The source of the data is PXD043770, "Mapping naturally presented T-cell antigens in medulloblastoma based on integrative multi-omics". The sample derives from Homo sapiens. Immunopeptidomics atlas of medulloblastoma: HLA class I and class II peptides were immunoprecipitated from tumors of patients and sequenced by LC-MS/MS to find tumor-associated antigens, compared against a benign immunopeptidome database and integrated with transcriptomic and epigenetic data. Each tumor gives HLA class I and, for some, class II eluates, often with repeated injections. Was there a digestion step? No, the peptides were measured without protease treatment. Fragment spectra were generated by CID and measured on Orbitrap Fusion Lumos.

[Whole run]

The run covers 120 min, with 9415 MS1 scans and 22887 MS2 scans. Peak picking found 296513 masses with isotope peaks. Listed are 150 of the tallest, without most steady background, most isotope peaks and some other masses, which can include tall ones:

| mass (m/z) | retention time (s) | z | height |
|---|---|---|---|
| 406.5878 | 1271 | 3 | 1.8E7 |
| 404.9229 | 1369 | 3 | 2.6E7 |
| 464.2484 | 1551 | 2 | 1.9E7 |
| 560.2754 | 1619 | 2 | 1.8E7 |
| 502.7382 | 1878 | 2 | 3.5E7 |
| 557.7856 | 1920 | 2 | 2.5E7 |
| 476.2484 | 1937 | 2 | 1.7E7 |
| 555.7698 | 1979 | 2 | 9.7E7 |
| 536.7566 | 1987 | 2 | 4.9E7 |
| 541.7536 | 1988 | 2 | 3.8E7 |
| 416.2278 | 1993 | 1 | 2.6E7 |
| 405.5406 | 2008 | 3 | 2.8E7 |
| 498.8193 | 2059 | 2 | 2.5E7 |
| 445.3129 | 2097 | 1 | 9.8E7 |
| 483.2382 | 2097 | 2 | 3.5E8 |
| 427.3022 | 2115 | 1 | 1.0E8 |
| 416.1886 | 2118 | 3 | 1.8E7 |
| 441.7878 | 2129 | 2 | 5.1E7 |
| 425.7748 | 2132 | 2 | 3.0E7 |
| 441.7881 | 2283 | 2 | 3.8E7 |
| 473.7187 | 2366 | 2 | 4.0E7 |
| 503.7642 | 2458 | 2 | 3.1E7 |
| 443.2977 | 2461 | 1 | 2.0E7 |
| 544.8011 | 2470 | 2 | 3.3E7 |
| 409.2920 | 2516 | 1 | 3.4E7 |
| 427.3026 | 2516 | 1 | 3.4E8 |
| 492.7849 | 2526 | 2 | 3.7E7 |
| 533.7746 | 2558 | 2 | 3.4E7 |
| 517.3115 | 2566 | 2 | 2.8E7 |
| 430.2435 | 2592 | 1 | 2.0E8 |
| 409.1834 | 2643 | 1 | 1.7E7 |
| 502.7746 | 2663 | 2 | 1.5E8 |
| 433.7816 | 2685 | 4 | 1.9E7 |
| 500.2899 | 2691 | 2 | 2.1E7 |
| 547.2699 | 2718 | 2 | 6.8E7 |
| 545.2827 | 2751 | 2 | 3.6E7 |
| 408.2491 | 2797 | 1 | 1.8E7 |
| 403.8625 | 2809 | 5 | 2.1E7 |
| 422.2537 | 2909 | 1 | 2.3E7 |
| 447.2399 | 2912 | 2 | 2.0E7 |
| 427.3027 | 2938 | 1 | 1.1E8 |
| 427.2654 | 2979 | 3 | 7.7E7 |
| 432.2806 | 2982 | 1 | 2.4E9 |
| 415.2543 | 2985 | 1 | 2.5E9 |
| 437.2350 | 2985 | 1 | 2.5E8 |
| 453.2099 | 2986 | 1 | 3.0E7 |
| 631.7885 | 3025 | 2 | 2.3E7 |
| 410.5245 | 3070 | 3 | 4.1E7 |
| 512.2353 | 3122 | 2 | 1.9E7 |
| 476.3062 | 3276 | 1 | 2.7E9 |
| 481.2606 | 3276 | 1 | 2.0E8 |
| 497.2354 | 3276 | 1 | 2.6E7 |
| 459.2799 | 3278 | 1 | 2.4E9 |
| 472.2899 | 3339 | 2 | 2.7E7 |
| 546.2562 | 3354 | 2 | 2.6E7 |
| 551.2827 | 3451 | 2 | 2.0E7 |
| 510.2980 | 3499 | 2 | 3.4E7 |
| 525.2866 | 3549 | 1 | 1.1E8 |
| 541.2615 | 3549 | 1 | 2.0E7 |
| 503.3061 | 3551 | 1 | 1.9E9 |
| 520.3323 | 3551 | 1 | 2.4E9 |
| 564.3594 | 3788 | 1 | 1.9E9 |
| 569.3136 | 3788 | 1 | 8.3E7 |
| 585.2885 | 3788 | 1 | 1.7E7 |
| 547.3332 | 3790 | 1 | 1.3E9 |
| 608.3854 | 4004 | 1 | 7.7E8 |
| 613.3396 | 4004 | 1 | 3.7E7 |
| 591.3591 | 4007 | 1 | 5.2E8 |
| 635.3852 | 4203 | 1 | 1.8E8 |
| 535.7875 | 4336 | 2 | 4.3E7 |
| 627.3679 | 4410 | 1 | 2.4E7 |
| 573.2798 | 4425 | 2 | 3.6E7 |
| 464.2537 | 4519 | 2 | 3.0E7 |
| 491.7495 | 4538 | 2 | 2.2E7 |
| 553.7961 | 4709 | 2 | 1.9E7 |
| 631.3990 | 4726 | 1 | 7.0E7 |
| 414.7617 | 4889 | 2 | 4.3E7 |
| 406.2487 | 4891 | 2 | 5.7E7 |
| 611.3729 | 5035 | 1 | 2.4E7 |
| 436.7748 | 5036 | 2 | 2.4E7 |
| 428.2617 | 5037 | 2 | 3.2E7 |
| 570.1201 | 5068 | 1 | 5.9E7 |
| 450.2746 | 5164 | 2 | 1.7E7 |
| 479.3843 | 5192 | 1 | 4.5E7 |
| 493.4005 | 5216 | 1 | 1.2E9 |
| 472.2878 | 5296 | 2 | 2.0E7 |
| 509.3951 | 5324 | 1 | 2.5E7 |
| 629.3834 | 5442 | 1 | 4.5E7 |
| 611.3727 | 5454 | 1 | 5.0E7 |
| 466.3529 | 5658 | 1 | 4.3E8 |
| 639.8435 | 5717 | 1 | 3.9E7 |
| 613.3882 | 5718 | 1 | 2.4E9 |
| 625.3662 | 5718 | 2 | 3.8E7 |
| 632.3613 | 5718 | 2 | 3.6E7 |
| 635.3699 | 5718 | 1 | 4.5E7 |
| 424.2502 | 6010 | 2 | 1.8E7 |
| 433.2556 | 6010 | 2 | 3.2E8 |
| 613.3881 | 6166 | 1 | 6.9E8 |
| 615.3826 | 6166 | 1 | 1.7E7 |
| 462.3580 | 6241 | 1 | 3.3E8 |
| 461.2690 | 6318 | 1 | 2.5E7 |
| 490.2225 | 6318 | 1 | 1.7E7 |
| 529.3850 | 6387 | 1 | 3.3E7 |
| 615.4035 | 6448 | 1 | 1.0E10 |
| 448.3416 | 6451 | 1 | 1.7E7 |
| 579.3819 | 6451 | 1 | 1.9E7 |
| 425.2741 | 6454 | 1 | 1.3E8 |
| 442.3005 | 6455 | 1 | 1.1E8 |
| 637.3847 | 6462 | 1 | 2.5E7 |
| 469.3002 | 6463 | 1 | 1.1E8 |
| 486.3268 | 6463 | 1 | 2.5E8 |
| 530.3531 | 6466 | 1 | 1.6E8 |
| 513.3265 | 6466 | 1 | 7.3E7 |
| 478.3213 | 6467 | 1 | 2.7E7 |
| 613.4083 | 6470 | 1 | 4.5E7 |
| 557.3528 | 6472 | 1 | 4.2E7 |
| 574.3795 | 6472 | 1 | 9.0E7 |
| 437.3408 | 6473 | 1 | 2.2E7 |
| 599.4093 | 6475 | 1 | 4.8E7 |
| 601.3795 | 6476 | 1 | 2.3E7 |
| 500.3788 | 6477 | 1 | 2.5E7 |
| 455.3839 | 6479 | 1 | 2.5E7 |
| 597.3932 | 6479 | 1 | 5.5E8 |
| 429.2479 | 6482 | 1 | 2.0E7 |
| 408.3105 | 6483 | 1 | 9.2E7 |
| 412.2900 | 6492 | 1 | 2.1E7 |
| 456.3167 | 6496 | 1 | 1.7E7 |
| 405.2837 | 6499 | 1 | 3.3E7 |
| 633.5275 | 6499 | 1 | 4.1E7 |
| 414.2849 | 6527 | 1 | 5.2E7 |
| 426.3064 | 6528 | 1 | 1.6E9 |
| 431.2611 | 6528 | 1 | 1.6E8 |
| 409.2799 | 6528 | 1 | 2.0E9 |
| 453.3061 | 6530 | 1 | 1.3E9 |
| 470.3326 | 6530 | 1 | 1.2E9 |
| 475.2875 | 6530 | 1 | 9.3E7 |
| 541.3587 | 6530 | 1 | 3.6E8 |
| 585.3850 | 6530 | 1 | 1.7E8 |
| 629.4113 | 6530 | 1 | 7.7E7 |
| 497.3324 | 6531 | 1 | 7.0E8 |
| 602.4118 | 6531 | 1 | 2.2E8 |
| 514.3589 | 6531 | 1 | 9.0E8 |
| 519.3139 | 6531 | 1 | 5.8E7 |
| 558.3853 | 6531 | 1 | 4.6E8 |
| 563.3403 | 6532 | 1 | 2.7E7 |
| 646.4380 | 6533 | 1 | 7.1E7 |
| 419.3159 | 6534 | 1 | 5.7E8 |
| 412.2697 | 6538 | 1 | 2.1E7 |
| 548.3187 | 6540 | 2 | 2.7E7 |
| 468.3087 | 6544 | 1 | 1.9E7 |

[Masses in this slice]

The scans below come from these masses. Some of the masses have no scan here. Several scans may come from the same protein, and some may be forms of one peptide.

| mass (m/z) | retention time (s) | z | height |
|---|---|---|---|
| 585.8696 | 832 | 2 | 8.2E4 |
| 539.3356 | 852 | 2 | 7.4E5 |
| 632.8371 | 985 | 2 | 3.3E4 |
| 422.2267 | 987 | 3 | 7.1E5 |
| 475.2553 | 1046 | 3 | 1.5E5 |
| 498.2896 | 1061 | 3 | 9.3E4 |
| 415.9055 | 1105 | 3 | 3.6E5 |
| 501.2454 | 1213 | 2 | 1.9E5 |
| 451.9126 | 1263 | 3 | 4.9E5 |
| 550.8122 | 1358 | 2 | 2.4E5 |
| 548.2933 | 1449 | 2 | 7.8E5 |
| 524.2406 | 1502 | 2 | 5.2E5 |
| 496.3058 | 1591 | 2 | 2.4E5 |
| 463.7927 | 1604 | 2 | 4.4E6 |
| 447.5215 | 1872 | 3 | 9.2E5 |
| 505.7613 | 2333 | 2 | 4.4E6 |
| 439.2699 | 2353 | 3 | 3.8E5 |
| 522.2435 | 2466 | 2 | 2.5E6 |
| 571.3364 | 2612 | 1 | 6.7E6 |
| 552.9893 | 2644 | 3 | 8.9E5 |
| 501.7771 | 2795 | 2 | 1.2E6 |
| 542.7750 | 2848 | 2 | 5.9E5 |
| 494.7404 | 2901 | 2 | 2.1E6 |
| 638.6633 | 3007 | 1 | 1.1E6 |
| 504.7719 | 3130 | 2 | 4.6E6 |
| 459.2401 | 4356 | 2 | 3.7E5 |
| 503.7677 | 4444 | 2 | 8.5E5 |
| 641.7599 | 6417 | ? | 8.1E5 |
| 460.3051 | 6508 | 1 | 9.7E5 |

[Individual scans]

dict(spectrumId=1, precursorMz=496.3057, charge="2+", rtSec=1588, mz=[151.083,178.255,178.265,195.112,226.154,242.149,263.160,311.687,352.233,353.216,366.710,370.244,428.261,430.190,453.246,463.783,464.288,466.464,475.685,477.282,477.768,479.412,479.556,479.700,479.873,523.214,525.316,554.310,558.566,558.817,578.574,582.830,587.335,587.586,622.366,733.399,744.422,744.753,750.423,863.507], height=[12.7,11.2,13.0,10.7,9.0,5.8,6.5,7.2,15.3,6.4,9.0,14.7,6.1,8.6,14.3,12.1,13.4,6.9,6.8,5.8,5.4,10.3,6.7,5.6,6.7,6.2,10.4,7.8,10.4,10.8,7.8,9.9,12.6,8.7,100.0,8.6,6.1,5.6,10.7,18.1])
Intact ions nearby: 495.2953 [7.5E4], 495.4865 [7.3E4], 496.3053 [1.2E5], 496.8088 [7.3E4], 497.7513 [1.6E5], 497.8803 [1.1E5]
Fragment annotation: 428.261 [y4], 525.316 [y5 +P], 263.160 [y5^2], 622.366 [y6 +P], 311.687 [y6^2], 750.423 [y7 +Q], 863.507 [y8 +L], 370.244 [b3 +KLQ], 733.399 [y7-NH3], 352.233 [b3-H2O], 353.216 [b3-NH3], 195.112 [internal-PP], 242.149 [internal-LQ]
What it could be:
1) KLQPPPVGR	confident

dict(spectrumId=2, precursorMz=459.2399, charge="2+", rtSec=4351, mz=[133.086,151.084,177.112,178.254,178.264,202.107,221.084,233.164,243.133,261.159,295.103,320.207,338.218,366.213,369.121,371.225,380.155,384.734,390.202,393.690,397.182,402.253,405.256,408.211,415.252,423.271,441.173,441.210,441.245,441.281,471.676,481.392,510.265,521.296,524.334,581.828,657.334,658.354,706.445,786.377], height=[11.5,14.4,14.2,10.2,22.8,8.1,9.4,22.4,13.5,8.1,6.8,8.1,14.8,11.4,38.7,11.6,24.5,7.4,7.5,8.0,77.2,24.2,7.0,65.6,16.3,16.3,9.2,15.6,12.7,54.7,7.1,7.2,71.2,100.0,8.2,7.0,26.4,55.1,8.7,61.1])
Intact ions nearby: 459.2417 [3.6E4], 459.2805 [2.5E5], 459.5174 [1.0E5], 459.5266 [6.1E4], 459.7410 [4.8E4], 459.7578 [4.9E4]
Fragment annotation: 408.211 [y3 +FEL], 521.296 [y4 +I], 397.182 [b5], 510.265 [b6 +I], 657.334 [b7 +F], 786.377 [b8 +E], 243.133 [y2-H2O], 390.202 [y3-H2O], 380.155 [b5-NH3], 233.164 [internal-IF-CO], 261.159 [internal-IF]
What it could be:
1) GPNGAIFEL	confident

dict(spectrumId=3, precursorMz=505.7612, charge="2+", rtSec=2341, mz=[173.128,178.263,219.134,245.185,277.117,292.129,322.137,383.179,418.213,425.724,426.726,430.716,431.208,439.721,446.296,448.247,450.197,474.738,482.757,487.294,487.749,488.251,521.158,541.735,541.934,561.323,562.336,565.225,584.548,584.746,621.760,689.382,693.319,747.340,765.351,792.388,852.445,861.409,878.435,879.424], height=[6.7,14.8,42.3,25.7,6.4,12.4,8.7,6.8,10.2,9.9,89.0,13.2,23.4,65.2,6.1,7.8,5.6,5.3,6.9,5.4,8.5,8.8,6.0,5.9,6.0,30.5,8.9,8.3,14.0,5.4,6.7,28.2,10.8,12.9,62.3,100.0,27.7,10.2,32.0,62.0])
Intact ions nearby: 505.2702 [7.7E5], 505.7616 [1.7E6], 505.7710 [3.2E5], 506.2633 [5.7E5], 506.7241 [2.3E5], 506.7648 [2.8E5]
Fragment annotation: 219.134 [y2 +SL], 446.296 [y4 +KV], 561.323 [y5 +D], 689.382 [y6 +Q], 852.445 [y7 +Y], 426.726 [y7^2], 322.137 [b3 +SAY], 450.197 [b4 +Q], 565.225 [b5 +D], 693.319 [b6 +K], 792.388 [b7 +V], 879.424 [b8 +S], 418.213 [y7-NH3^2], 861.409 [b8-H2O], 431.208 [b8-H2O^2], 292.129 [internal-YQ]
What it could be:
1) SAYQDKVSL	confident

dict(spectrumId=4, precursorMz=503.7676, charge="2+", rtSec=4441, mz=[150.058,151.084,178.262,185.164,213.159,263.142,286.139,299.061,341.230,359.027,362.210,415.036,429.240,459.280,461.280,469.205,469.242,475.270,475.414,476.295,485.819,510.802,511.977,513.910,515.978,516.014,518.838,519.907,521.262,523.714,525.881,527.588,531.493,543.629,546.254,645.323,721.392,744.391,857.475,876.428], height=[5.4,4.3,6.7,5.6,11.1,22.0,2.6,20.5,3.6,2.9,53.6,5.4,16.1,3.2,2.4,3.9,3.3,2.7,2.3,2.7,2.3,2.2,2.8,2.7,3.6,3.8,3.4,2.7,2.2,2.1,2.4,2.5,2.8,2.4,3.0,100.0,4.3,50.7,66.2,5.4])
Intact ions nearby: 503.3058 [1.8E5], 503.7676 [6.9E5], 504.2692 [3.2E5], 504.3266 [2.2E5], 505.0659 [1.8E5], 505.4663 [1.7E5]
Fragment annotation: 150.058 [y1 +M], 263.142 [y2 +I], 362.210 [y3 +V], 461.280 [y4 +V], 721.392 [y6 +PY], 286.139 [b3 +VAD], 546.254 [b5 +PY], 645.323 [b6 +V], 744.391 [b7 +V], 857.475 [b8 +I], 185.164 [internal-VI-CO], 213.159 [internal-VI]
What it could be:
1) VADPYVVIM	confident

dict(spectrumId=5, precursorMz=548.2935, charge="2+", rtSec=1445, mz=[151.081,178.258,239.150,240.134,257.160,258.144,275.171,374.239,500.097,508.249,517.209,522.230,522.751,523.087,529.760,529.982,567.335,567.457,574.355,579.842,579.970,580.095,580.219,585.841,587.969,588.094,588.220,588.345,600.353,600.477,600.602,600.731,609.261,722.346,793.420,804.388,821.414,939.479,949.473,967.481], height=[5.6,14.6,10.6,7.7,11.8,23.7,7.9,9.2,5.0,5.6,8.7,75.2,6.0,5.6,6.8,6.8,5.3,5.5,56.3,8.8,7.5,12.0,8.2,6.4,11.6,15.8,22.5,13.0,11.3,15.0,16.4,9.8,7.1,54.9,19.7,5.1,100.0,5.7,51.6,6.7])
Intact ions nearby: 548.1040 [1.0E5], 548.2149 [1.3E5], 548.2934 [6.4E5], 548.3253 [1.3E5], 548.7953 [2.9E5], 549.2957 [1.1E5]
Fragment annotation: 275.171 [y2 +QK], 374.239 [y3 +V], 574.355 [y5 +SL], 939.479 [y8 +YSD], 522.230 [b4], 609.261 [b5 +S], 722.346 [b6 +L], 821.414 [b7 +V], 949.473 [b8 +Q], 257.160 [y2-H2O], 258.144 [y2-NH3], 804.388 [b7-NH3], 793.420 [a7]
What it could be:
1) RYSDSLVQK	confident

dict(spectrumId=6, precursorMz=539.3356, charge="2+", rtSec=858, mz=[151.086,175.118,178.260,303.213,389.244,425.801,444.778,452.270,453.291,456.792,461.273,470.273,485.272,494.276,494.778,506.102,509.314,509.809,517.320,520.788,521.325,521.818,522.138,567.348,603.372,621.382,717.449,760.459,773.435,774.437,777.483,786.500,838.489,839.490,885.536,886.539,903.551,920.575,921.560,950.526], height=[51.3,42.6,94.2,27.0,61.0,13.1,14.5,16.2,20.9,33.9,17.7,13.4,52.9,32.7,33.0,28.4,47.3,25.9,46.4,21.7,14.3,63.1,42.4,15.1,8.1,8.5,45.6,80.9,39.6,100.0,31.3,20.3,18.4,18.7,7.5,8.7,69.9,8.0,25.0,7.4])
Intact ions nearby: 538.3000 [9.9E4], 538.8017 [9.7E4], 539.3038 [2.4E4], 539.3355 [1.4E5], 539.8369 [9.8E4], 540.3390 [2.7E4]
Fragment annotation: 175.118 [y1 +R], 567.348 [y4 +HVR], 777.483 [y6 +PL], 389.244 [y6^2], 453.291 [y7^2 +K], 903.551 [b8], 760.459 [y6-NH3], 444.778 [y7-NH3^2], 885.536 [b8-H2O], 603.372 [internal-PLHVR]
What it could be:
1) ATKPLHVRR	confident

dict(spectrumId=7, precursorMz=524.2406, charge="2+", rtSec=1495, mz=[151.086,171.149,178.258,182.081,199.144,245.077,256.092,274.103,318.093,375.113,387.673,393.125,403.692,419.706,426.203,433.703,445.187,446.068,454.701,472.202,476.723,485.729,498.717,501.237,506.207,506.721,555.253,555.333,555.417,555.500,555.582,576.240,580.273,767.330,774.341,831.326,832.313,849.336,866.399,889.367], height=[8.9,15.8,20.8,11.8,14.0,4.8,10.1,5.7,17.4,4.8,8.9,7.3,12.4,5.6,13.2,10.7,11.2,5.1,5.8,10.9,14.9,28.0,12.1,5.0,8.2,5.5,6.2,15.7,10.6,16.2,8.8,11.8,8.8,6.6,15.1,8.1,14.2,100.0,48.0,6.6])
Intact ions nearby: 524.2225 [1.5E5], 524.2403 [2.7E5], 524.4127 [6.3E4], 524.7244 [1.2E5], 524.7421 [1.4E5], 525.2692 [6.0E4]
Fragment annotation: 182.081 [y1 +Y], 849.336 [y7], 199.144 [b2 +VV], 580.273 [b5 +DEH], 866.399 [b8 +TGQ], 433.703 [b8^2], 831.326 [y7-H2O], 832.313 [y7-NH3], 171.149 [a2], 245.077 [internal-DE]
What it could be:
1) VVDEHTGQY	fairly confident

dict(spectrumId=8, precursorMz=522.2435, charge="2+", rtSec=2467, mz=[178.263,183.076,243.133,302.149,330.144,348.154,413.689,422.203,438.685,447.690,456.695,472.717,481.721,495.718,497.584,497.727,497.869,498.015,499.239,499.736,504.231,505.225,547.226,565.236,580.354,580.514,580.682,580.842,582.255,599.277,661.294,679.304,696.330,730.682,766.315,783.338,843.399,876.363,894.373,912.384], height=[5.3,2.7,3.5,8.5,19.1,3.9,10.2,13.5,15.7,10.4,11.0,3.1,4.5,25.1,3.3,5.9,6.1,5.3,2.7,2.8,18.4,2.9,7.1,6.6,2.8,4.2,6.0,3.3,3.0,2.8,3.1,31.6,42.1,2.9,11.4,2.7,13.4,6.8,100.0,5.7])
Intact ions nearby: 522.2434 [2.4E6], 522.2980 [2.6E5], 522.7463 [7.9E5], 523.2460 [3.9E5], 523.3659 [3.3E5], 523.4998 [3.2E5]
Fragment annotation: 599.277 [y5], 696.330 [y6 +P], 843.399 [y7 +F], 422.203 [y7^2], 348.154 [b3 +EAF], 912.384 [b8], 456.695 [b8^2], 243.133 [y2-NH3], 582.255 [y5-NH3], 679.304 [y6-NH3], 413.689 [y7-NH3^2], 183.076 [b2-H2O], 330.144 [b3-H2O], 766.315 [b7-H2O], 894.373 [b8-H2O], 447.690 [b8-H2O^2], 565.236 [internal-PHDSQ]
What it could be:
1) EAFPHDSQL	confident

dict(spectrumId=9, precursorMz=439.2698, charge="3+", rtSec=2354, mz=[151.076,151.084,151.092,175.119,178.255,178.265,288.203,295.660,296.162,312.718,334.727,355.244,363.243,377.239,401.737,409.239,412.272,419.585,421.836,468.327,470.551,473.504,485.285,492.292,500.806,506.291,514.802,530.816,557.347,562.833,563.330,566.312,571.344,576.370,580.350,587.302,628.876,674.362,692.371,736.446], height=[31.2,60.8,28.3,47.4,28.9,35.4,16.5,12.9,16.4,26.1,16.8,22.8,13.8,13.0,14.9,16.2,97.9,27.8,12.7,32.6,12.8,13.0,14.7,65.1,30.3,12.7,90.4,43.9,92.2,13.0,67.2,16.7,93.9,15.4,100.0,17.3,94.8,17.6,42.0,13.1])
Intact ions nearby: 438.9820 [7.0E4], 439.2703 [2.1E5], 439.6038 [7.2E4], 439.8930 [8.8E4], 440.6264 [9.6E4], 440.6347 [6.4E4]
Fragment annotation: 175.119 [y1 +R], 288.203 [y2 +L], 492.292 [y4 +GF], 563.330 [y5 +A], 692.371 [y6 +E], 530.816 [y9^2 +VLR], 580.350 [y10^2 +V], 355.244 [b3 +RVV], 468.327 [b4 +L], 312.718 [b5^2 +R], 377.239 [b6^2 +E], 514.802 [b9^2 +AGF], 571.344 [b10^2 +L], 674.362 [y6-H2O], 736.446 [b6-NH3], 506.291 [b9-NH3^2], 562.833 [b10-NH3^2]
What it could be:
1) RVVLREAGFLR	confident

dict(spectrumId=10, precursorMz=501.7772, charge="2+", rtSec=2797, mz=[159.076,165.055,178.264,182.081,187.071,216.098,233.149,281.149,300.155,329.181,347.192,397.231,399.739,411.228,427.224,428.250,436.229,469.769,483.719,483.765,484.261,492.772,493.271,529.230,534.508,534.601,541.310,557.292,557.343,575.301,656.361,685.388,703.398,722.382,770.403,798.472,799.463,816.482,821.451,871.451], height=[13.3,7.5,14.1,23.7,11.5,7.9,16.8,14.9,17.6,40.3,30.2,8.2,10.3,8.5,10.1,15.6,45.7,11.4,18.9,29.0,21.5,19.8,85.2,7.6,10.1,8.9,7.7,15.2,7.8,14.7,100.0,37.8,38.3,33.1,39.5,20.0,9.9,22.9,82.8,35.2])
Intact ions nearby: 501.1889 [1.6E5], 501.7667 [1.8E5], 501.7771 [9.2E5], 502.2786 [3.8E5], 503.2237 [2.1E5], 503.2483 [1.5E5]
Fragment annotation: 233.149 [y2 +TL], 347.192 [y3 +N], 575.301 [y5 +EV], 703.398 [y6 +K], 816.482 [y7 +L], 187.071 [b2 +DA], 300.155 [b3 +L], 428.250 [b4 +K], 557.292 [b5 +E], 656.361 [b6 +V], 770.403 [b7 +N], 871.451 [b8 +T], 436.229 [b8^2], 329.181 [y3-H2O], 685.388 [y6-H2O], 798.472 [y7-H2O], 399.739 [y7-H2O^2], 427.224 [b8-H2O^2], 159.076 [a2], 492.772 [prec-H2O^2], 216.098 [internal-NT]
What it could be:
1) DALKEVNTL	fairly confident

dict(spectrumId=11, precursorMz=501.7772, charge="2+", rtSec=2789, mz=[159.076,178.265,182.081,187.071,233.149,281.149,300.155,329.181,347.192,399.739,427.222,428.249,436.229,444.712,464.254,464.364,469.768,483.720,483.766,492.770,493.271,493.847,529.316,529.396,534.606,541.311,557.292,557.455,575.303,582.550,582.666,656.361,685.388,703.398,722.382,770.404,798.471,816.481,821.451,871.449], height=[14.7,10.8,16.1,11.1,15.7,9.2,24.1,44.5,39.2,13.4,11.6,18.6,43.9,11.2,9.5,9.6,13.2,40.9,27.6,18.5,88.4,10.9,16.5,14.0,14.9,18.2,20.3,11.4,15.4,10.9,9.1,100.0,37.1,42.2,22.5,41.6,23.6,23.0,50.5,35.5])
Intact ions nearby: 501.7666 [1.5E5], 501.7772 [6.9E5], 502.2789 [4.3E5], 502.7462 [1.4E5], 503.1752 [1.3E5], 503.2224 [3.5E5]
Same precursor as scan 10 and at about the same time. The peaks in common include scan 10's b7, b8, b8^2, y2, y3, y5, y6 and y7.
Fragment annotation: 233.149 [y2 +TL], 347.192 [y3 +N], 575.303 [y5 +EV], 703.398 [y6 +K], 816.481 [y7 +L], 187.071 [b2 +DA], 300.155 [b3 +L], 428.249 [b4 +K], 557.292 [b5 +E], 656.361 [b6 +V], 770.404 [b7 +N], 871.449 [b8 +T], 436.229 [b8^2], 329.181 [y3-H2O], 685.388 [y6-H2O], 798.471 [y7-H2O], 399.739 [y7-H2O^2], 427.222 [b8-H2O^2], 159.076 [a2], 492.770 [prec-H2O^2]
What it could be:
1) DALKEVNTL	fairly confident

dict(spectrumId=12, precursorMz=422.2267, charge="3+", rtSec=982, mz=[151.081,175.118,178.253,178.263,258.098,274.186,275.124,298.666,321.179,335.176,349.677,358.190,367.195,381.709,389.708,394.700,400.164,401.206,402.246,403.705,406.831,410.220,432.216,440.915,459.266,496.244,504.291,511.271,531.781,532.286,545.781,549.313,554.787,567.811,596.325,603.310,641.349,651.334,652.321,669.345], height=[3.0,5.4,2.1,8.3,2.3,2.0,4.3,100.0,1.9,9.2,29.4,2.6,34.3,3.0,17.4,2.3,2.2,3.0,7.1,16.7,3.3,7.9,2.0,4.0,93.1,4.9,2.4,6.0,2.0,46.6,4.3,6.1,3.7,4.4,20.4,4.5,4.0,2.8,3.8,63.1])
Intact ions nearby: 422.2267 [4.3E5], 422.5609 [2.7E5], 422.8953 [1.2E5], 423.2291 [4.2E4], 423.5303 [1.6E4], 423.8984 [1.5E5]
Fragment annotation: 175.118 [y1 +R], 274.186 [y2 +V], 402.246 [y3 +Q], 459.266 [y4 +G], 596.325 [y5 +H], 298.666 [y5^2], 367.195 [y6^2 +H], 554.787 [y9^2 +VFE], 532.286 [b4], 669.345 [b5 +H], 335.176 [b5^2], 403.705 [b6^2 +H], 432.216 [b7^2 +G], 496.244 [b8^2 +Q], 545.781 [b9^2 +V], 651.334 [b5-H2O], 652.321 [b5-NH3], 394.700 [b6-H2O^2], 504.291 [a4], 641.349 [a5], 275.124 [internal-HH]
What it could be:
1) RVFEHHGQVR	confident

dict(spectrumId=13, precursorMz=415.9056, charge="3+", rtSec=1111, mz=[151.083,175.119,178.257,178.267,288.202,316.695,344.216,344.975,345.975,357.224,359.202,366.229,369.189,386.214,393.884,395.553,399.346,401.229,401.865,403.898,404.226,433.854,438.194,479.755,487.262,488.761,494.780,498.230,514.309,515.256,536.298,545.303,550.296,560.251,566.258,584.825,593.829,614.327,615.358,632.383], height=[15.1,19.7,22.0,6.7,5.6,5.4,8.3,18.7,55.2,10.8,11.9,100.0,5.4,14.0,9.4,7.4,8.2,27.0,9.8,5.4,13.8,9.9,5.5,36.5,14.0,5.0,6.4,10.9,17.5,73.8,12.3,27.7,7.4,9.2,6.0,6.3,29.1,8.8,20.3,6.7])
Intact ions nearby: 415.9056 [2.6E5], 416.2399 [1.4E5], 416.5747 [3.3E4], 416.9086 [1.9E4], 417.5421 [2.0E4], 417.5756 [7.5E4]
Fragment annotation: 175.119 [y1 +R], 288.202 [y2 +I], 632.383 [y5 +TSR], 316.695 [y5^2], 366.229 [y6^2 +V], 494.780 [y8^2 +QE], 545.303 [y9^2 +T], 386.214 [b3 +RTQ], 515.256 [b4 +E], 614.327 [b5 +V], 479.755 [b8^2 +TSR], 536.298 [b9^2 +I], 514.309 [y4-NH3], 615.358 [y5-NH3], 357.224 [y6-H2O^2], 369.189 [b3-NH3], 498.230 [b4-NH3], 487.262 [a4]
What it could be:
1) RTQEVTSRIR	confident

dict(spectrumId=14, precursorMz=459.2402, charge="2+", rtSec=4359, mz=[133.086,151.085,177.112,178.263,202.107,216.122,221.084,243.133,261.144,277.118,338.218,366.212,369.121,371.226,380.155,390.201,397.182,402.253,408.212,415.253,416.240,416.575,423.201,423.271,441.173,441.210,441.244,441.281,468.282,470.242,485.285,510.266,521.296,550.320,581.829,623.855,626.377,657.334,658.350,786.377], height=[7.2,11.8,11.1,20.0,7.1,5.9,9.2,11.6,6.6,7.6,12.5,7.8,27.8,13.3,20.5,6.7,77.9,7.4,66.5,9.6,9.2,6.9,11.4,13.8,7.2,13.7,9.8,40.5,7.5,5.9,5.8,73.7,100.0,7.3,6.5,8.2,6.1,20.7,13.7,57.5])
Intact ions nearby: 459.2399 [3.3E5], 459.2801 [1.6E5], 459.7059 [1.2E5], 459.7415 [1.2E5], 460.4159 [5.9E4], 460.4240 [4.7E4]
The same precursor as scan 2 and at about the same time. The peaks in common include scan 2's b5, b6, b7, b8, y3 and y4.
Fragment annotation: 261.144 [y2 +EL], 408.212 [y3 +F], 521.296 [y4 +I], 397.182 [b5], 510.266 [b6 +I], 657.334 [b7 +F], 786.377 [b8 +E], 243.133 [y2-H2O], 390.201 [y3-H2O], 380.155 [b5-NH3], 277.118 [internal-FE]
What it could be:
1) GPNGAIFEL	confident

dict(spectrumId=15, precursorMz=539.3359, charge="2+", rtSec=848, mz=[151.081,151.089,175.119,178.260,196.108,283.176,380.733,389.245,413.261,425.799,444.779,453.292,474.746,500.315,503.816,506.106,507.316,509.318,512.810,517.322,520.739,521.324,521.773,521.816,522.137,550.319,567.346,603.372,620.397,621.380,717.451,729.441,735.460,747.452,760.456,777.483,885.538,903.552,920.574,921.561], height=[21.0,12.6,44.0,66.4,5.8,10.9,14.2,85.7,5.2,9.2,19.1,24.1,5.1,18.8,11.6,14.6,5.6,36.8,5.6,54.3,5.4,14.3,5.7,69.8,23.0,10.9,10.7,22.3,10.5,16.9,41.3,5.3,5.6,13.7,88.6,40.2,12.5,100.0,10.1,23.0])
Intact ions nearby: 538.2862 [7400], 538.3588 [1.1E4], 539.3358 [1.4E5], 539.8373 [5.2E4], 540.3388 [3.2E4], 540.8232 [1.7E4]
Same precursor as scan 6 and at about the same time. Recurring here: that scan's b8, y1, y4, y6, y6^2 and y7^2.
Fragment annotation: 175.119 [y1 +R], 567.346 [y4 +HVR], 777.483 [y6 +PL], 389.245 [y6^2], 453.292 [y7^2 +K], 503.816 [y8^2 +T], 747.452 [b7], 903.552 [b8 +R], 413.261 [y3-NH3], 550.319 [y4-NH3], 760.456 [y6-NH3], 380.733 [y6-NH3^2], 444.779 [y7-NH3^2], 283.176 [b3-H2O], 729.441 [b7-H2O], 885.538 [b8-H2O], 603.372 [internal-PLHVR]
What it could be:
1) ATKPLHVRR	confident

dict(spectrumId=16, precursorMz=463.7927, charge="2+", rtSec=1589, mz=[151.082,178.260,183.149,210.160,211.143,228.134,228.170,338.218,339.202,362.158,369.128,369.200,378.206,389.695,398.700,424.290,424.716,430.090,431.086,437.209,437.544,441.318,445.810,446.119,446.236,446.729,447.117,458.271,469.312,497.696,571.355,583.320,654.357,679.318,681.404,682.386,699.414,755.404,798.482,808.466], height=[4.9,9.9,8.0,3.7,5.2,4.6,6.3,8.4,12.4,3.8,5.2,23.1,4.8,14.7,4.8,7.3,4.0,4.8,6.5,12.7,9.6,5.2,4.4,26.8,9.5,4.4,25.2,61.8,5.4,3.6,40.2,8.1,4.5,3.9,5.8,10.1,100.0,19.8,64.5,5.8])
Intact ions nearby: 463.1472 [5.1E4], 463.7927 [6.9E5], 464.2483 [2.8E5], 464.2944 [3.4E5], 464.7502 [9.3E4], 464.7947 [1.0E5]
Fragment annotation: 458.271 [y4], 571.355 [y5 +I], 699.414 [y6 +Q], 798.482 [y7 +V], 228.170 [b2 +KV], 469.312 [b4 +QI], 681.404 [y6-H2O], 682.386 [y6-NH3], 210.160 [b2-H2O], 211.143 [b2-NH3], 338.218 [b3-H2O], 339.202 [b3-NH3], 441.318 [a4], 228.134 [internal-VQ]
What it could be:
1) KVQIPVSR	confident

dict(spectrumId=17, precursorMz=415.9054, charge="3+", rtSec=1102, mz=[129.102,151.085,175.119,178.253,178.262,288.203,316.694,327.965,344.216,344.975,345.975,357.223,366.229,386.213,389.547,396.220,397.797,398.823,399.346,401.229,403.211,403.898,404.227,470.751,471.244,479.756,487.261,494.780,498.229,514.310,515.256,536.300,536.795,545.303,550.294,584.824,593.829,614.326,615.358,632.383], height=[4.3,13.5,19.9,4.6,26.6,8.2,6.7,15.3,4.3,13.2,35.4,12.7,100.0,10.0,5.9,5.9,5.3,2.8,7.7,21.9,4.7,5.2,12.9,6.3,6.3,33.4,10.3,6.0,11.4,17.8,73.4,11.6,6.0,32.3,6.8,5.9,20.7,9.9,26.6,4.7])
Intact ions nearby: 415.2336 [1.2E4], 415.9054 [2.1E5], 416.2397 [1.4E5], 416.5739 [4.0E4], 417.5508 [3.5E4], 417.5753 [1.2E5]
Same precursor as scan 13 and at about the same time. The peaks in common include scan 13's b9^2, y1, y2, y5, y5^2, y6^2, y8^2 and y9^2.
Fragment annotation: 175.119 [y1 +R], 288.203 [y2 +I], 632.383 [y5 +TSR], 316.694 [y5^2], 366.229 [y6^2 +V], 494.780 [y8^2 +QE], 545.303 [y9^2 +T], 386.213 [b3 +RTQ], 515.256 [b4 +E], 614.326 [b5 +V], 479.756 [b8^2 +TSR], 536.300 [b9^2 +I], 514.310 [y4-NH3], 615.358 [y5-NH3], 357.223 [y6-H2O^2], 536.795 [y9-NH3^2], 498.229 [b4-NH3], 470.751 [b8-H2O^2], 471.244 [b8-NH3^2], 487.261 [a4]
What it could be:
1) RTQEVTSRIR	confident

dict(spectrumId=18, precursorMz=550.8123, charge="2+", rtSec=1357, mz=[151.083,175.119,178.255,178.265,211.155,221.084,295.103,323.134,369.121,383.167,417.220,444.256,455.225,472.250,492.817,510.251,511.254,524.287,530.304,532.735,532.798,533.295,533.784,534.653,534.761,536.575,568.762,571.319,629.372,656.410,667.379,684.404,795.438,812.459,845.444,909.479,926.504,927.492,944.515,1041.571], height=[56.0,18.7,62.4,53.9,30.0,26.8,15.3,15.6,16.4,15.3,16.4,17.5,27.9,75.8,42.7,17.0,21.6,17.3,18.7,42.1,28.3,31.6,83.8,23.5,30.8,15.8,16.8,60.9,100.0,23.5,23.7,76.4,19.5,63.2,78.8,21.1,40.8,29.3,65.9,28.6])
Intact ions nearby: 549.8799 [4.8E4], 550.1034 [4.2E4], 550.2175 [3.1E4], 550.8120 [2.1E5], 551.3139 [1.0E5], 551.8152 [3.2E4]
Fragment annotation: 175.119 [y1 +R], 417.220 [y3 +QN], 530.304 [y4 +L], 629.372 [y5 +V], 845.444 [y7 +SE], 944.515 [y8 +V], 472.250 [b4], 571.319 [b5 +V], 684.404 [b6 +L], 812.459 [b7 +Q], 926.504 [b8 +N], 927.492 [y8-NH3], 455.225 [b4-NH3], 667.379 [b6-NH3], 795.438 [b7-NH3], 909.479 [b8-NH3], 444.256 [a4], 656.410 [a6]
What it could be:
1) RVSEVLQNR	confident

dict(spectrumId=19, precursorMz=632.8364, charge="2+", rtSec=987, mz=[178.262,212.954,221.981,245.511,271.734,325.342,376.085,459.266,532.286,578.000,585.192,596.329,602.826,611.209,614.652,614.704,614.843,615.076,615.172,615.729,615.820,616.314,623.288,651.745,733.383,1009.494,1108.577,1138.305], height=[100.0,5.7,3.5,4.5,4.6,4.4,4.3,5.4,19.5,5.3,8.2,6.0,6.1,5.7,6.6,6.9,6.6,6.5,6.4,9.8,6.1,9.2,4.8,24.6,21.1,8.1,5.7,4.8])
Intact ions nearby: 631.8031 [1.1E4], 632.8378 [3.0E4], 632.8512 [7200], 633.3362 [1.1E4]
Same neutral mass as scan 12, at another charge and at about the same time. Shared peaks include scan 12's b4, y4 and y5.
Fragment annotation: 459.266 [y4], 596.329 [y5 +H], 733.383 [y6 +H], 1009.494 [y8 +FE], 532.286 [b4]
What it could be:
1) RVFEHHGQVR	confident

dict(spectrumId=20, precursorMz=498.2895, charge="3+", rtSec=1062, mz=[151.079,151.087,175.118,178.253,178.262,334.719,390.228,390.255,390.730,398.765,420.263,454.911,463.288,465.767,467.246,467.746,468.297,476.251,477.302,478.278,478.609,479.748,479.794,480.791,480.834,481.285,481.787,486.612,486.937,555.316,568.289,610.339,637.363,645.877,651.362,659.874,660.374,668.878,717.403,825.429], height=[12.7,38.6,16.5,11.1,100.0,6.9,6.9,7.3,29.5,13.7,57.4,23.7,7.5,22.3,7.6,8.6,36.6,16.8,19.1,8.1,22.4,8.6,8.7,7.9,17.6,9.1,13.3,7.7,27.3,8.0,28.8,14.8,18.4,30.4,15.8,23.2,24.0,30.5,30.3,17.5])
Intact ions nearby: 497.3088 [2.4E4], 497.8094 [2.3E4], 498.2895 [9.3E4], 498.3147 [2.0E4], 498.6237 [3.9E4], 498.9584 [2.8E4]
Fragment annotation: 175.118 [y1 +R], 568.289 [y4 +YMV], 825.429 [y6 +KE], 555.316 [y8^2 +KR], 668.878 [y10^2 +LN], 334.719 [b5^2], 398.765 [b6^2 +K], 463.288 [b7^2 +E], 610.339 [b9^2 +YM], 659.874 [b10^2 +V], 390.255 [b6-NH3^2], 651.362 [b10-NH3^2], 660.374 [b10^2 isotope]
What it could be:
1) RLNKRKEYMVR	confident

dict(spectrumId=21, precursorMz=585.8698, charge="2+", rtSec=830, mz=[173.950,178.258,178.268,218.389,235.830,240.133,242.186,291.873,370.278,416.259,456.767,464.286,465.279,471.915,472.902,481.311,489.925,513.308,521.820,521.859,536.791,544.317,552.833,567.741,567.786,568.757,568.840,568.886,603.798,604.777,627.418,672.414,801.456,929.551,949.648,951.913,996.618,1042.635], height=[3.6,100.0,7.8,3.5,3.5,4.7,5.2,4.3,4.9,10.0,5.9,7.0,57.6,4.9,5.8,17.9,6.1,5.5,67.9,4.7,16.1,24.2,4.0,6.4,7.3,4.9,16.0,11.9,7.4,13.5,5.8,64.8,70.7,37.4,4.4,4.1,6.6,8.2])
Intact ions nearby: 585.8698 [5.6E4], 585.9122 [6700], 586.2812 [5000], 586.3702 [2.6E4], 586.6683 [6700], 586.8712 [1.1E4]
Fragment annotation: 416.259 [y3 +IQR], 544.317 [y4 +Q], 672.414 [y5 +K], 801.456 [y6 +E], 929.551 [y7 +K], 465.279 [y7^2], 1042.635 [y8 +L], 521.820 [y8^2], 242.186 [b2 +KL], 370.278 [b3 +K], 627.418 [b5 +EK], 996.618 [b8 +QIQ], 456.767 [y7-NH3^2], 513.308 [y8-NH3^2], 481.311 [b4-H2O]
What it could be:
1) KLKEKQIQR	confident

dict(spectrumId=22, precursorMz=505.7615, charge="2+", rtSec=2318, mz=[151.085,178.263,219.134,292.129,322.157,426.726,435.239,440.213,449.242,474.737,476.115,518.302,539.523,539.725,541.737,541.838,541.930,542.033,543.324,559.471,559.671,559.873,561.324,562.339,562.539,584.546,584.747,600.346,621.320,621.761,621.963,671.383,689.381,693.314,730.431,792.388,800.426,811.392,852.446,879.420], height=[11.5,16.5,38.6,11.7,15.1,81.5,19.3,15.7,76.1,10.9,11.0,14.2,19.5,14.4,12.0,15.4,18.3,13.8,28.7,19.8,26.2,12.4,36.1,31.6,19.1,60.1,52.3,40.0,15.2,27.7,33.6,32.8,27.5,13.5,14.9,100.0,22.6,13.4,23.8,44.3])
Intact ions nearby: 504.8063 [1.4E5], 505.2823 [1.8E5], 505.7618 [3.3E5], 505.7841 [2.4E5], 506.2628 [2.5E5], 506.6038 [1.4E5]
Same precursor as scan 3 and at about the same time. Shared peaks include that scan's b6, b7, b8, y2, y5, y6, y7 and y7^2.
Fragment annotation: 219.134 [y2 +SL], 561.324 [y5 +DKV], 689.381 [y6 +Q], 852.446 [y7 +Y], 426.726 [y7^2], 693.314 [b6], 792.388 [b7 +V], 879.420 [b8 +S], 440.213 [b8^2]
What it could be:
1) SAYQDKVSL	confident

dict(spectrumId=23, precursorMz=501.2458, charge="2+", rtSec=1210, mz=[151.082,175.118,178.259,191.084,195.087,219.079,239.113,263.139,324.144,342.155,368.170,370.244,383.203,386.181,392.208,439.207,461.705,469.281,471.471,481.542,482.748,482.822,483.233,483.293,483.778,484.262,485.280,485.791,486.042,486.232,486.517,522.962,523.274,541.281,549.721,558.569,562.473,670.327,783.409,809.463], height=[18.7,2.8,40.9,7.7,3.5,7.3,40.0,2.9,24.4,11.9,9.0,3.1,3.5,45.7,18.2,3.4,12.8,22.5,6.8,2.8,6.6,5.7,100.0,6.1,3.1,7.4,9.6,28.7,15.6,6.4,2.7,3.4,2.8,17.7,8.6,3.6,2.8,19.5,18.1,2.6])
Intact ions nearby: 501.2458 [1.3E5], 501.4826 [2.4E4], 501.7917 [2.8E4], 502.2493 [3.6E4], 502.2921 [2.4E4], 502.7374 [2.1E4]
Fragment annotation: 175.118 [y1 +R], 484.262 [y4 +HTA], 541.281 [y5 +G], 670.327 [y6 +E], 783.409 [y7 +L], 392.208 [y7^2], 219.079 [b2 +SM], 523.274 [y5-H2O], 383.203 [y7-H2O^2], 191.084 [a2]
What it could be:
1) SMLEGHTAR	confident

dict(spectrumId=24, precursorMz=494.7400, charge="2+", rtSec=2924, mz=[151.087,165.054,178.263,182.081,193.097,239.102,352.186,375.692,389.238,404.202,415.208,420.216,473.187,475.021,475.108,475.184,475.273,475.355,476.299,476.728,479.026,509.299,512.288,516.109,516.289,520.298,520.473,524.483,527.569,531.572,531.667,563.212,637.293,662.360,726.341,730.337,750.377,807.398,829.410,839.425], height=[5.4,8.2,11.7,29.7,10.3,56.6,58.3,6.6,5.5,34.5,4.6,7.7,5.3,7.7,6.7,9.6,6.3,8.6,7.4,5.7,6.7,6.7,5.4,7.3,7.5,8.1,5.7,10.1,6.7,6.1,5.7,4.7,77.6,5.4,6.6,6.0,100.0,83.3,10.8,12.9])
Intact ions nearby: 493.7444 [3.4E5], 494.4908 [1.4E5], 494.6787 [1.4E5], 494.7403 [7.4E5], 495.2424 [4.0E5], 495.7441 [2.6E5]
Fragment annotation: 182.081 [y1 +Y], 239.102 [y2 +G], 352.186 [y3 +L], 637.293 [b6], 750.377 [b7 +L], 375.692 [b7^2], 807.398 [b8 +G], 404.202 [b8^2]
What it could be:
1) HSDPSILGY	fairly confident

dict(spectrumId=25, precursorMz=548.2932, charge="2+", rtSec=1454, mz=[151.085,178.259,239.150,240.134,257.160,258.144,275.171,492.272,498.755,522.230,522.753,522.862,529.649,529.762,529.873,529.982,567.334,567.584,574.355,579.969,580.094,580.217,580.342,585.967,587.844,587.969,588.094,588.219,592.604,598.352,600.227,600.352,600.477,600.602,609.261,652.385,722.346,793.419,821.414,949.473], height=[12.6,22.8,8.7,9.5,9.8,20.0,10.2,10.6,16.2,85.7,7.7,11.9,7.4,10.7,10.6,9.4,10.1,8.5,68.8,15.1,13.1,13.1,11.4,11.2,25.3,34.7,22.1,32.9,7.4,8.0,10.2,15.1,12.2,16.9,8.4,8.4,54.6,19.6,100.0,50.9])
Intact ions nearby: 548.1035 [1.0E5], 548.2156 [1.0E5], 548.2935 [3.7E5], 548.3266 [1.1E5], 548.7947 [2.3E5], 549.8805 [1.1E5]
The same precursor as scan 5 and at about the same time. Shared peaks include scan 5's b4, b5, b6, b7, b8, y2 and y5.
Fragment annotation: 275.171 [y2 +QK], 574.355 [y5 +SLV], 522.230 [b4], 609.261 [b5 +S], 722.346 [b6 +L], 821.414 [b7 +V], 949.473 [b8 +Q], 257.160 [y2-H2O], 258.144 [y2-NH3], 793.419 [a7]
What it could be:
1) RYSDSLVQK	confident

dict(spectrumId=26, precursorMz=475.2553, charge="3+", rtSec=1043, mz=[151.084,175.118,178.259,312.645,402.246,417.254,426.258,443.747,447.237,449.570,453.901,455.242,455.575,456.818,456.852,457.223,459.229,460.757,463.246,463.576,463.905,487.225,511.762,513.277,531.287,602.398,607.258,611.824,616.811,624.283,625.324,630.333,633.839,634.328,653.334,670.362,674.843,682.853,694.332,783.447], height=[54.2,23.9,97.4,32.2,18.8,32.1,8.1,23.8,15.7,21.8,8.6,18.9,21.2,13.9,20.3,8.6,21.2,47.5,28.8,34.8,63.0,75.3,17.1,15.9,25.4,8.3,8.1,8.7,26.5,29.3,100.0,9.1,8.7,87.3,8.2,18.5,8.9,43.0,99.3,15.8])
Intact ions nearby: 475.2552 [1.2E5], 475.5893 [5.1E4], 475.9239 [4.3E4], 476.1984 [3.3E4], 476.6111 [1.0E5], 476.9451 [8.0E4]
Fragment annotation: 175.118 [y1 +R], 402.246 [y3 +LN], 531.287 [y4 +E], 634.328 [y10^2], 487.225 [b4], 624.283 [b5 +H], 312.645 [b5^2], 447.237 [b7^2 +IR], 511.762 [b8^2 +E], 625.324 [b10^2 +LN], 513.277 [y4-H2O], 670.362 [y5-NH3], 783.447 [y6-NH3], 460.757 [y7-NH3^2], 607.258 [b5-NH3], 616.811 [b10-NH3^2], 459.229 [a4]
What it could be:
1) RSNEHIRELNR	confident

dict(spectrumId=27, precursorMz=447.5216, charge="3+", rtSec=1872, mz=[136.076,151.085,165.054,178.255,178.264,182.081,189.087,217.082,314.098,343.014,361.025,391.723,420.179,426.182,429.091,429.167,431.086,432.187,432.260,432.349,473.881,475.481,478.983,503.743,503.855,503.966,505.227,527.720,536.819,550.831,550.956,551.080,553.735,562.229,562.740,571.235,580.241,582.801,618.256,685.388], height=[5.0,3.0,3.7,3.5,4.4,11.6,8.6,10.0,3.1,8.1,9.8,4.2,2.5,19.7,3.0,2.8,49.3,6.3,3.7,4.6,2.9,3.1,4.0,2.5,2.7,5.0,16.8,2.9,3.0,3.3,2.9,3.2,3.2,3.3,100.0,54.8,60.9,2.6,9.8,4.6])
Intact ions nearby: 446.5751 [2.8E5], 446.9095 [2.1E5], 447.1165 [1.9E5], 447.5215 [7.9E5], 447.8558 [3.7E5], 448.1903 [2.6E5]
Fragment annotation: 182.081 [y1 +Y], 505.227 [y9^2], 562.740 [y10^2 +D], 217.082 [b2 +DT], 580.241 [b11^2], 553.735 [y10-H2O^2], 314.098 [b3-H2O], 571.235 [b11-H2O^2], 189.087 [a2], 136.076 [imm(Y)]
What it could be:
1) DTDARFGHGSDY	fairly confident

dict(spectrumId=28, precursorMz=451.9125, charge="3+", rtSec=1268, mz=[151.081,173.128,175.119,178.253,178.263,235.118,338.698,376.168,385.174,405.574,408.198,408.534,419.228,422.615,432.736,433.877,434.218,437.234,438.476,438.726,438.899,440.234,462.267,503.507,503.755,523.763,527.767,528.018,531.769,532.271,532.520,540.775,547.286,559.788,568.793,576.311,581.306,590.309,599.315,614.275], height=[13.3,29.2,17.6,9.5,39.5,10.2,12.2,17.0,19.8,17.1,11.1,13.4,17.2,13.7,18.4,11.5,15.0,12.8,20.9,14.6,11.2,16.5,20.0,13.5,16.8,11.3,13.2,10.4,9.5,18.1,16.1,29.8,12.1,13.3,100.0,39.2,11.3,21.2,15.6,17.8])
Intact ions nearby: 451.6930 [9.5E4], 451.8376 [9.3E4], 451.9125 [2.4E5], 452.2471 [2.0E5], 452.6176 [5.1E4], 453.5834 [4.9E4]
Fragment annotation: 175.119 [y1 +R], 462.267 [y4 +TSV], 338.698 [b5^2], 540.775 [b9^2], 590.309 [b10^2 +V], 568.793 [y9-NH3^2], 531.769 [b9-H2O^2], 581.306 [b10-H2O^2], 173.128 [a2]
What it could be:
1) SLYRRSETSVR	fairly confident

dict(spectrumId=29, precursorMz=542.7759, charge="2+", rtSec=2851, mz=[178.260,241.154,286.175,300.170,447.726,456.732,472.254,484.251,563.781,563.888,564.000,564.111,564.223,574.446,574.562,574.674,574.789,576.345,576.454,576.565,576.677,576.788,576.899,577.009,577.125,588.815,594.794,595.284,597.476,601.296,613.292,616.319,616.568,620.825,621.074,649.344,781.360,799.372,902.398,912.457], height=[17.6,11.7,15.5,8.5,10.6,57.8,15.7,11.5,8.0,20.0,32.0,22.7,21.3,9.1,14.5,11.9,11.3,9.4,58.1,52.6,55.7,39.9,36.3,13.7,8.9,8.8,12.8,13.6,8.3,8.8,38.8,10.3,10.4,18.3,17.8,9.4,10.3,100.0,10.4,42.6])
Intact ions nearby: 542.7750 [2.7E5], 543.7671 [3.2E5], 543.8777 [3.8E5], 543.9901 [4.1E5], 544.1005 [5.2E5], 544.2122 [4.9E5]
Fragment annotation: 484.251 [y4], 613.292 [y5 +E], 799.372 [y6 +W], 912.457 [y7 +I], 456.732 [y7^2], 286.175 [b3 +TAI], 472.254 [b4 +W], 601.296 [b5 +E], 595.284 [y5-H2O], 781.360 [y6-H2O], 447.726 [y7-H2O^2]
What it could be:
1) TAIWEQHTV	confident

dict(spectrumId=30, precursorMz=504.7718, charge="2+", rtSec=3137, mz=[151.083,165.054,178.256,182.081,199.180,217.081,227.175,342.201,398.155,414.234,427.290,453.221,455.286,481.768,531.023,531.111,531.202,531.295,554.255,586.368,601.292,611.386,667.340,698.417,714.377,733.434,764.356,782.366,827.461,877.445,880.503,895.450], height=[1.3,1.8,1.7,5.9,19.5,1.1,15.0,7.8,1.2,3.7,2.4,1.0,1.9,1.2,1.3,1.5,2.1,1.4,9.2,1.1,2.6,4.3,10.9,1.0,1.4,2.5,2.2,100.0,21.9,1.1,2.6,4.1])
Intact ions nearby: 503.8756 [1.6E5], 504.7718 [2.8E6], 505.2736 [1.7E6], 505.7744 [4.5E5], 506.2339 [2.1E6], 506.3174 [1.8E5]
Fragment annotation: 182.081 [y1 +Y], 398.155 [y3 +SE], 554.255 [y4 +R], 667.340 [y5 +I], 782.366 [y6 +D], 895.450 [y7 +L], 227.175 [b2 +LL], 342.201 [b3 +D], 455.286 [b4 +I], 611.386 [b5 +R], 698.417 [b6 +S], 827.461 [b7 +E], 414.234 [b7^2], 764.356 [y6-H2O], 877.445 [y7-H2O], 199.180 [a2], 427.290 [a4], 217.081 [internal-SE]
What it could be:
1) LLDIRSEY	confident

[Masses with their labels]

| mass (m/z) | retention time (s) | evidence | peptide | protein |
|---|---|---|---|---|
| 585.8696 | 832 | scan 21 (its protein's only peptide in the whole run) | KLKEKQIQR | NUB1 (rests on one peptide) |
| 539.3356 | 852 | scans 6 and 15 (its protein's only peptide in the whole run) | ATKPLHVRR | NAB2 (rests on one peptide) |
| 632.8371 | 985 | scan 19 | RVFEHHGQVR | GTF2H2C (or a close relative) |
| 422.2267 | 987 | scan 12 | RVFEHHGQVR | GTF2H2C (or a close relative) |
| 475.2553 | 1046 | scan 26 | RSNEHIRELNR | ANXA11 |
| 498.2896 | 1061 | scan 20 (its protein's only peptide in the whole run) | RLNKRKEYMVR | RNASEK (rests on one peptide) |
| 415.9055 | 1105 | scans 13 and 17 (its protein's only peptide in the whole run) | RTQEVTSRIR | NOS3 (rests on one peptide) |
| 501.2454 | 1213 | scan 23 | SMLEGHTAR | FZR1 |
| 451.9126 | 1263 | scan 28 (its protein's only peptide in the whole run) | SLYRRSETSVR | SLFN11 (rests on one peptide) |
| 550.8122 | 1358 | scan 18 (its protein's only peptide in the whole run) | RVSEVLQNR | ENTPD6 (rests on one peptide) |
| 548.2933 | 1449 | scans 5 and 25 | RYSDSLVQK | MSH6 |
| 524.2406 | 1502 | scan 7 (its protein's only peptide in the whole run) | VVDEHTGQY | AHI1 (rests on one peptide) |
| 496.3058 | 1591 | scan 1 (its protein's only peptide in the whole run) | KLQPPPVGR | ETV3 (rests on one peptide) |
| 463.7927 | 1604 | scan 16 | KVQIPVSR | TJP1 |
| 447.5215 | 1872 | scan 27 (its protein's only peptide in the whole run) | DTDARFGHGSDY | SLTM (rests on one peptide) |
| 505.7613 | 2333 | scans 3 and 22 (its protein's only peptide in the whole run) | SAYQDKVSL | ACAN (rests on one peptide) |
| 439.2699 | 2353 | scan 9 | RVVLREAGFLR | TJP1 |
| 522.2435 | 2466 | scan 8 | EAFPHDSQL | CPSF1 |
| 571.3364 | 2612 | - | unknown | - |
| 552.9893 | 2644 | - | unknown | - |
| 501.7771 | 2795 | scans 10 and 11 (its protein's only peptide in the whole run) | DALKEVNTL | STXBP4 (rests on one peptide) |
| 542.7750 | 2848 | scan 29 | TAIWEQHTV | TJP1 |
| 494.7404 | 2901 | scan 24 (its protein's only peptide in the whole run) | HSDPSILGY | GIGYF1 (rests on one peptide) |
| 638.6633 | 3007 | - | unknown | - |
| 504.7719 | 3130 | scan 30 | LLDIRSEY | ANXA11 |
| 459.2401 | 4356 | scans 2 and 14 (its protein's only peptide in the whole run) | GPNGAIFEL | PPOX (rests on one peptide) |
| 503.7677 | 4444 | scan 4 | VADPYVVIM | CPSF1 |
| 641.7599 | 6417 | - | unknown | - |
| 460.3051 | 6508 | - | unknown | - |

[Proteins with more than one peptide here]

- Scans 4 and 8: 2 peptides of Cleavage and polyadenylation specificity factor subunit 1 (CPSF1, Q10570). These scans cover residues 651-659 and 875-883 of its 1443 residues.
- Scans 9, 16 and 29: 3 peptides of Tight junction protein 1 (TJP1, Q07157). These scans cover residues 16-24, 111-118 and 635-645 of its 1748 residues.
- Scans 26 and 30: 2 peptides of Annexin A11 (ANXA11, P50995). These scans cover residues 302-312 and 466-473 of its 505 residues.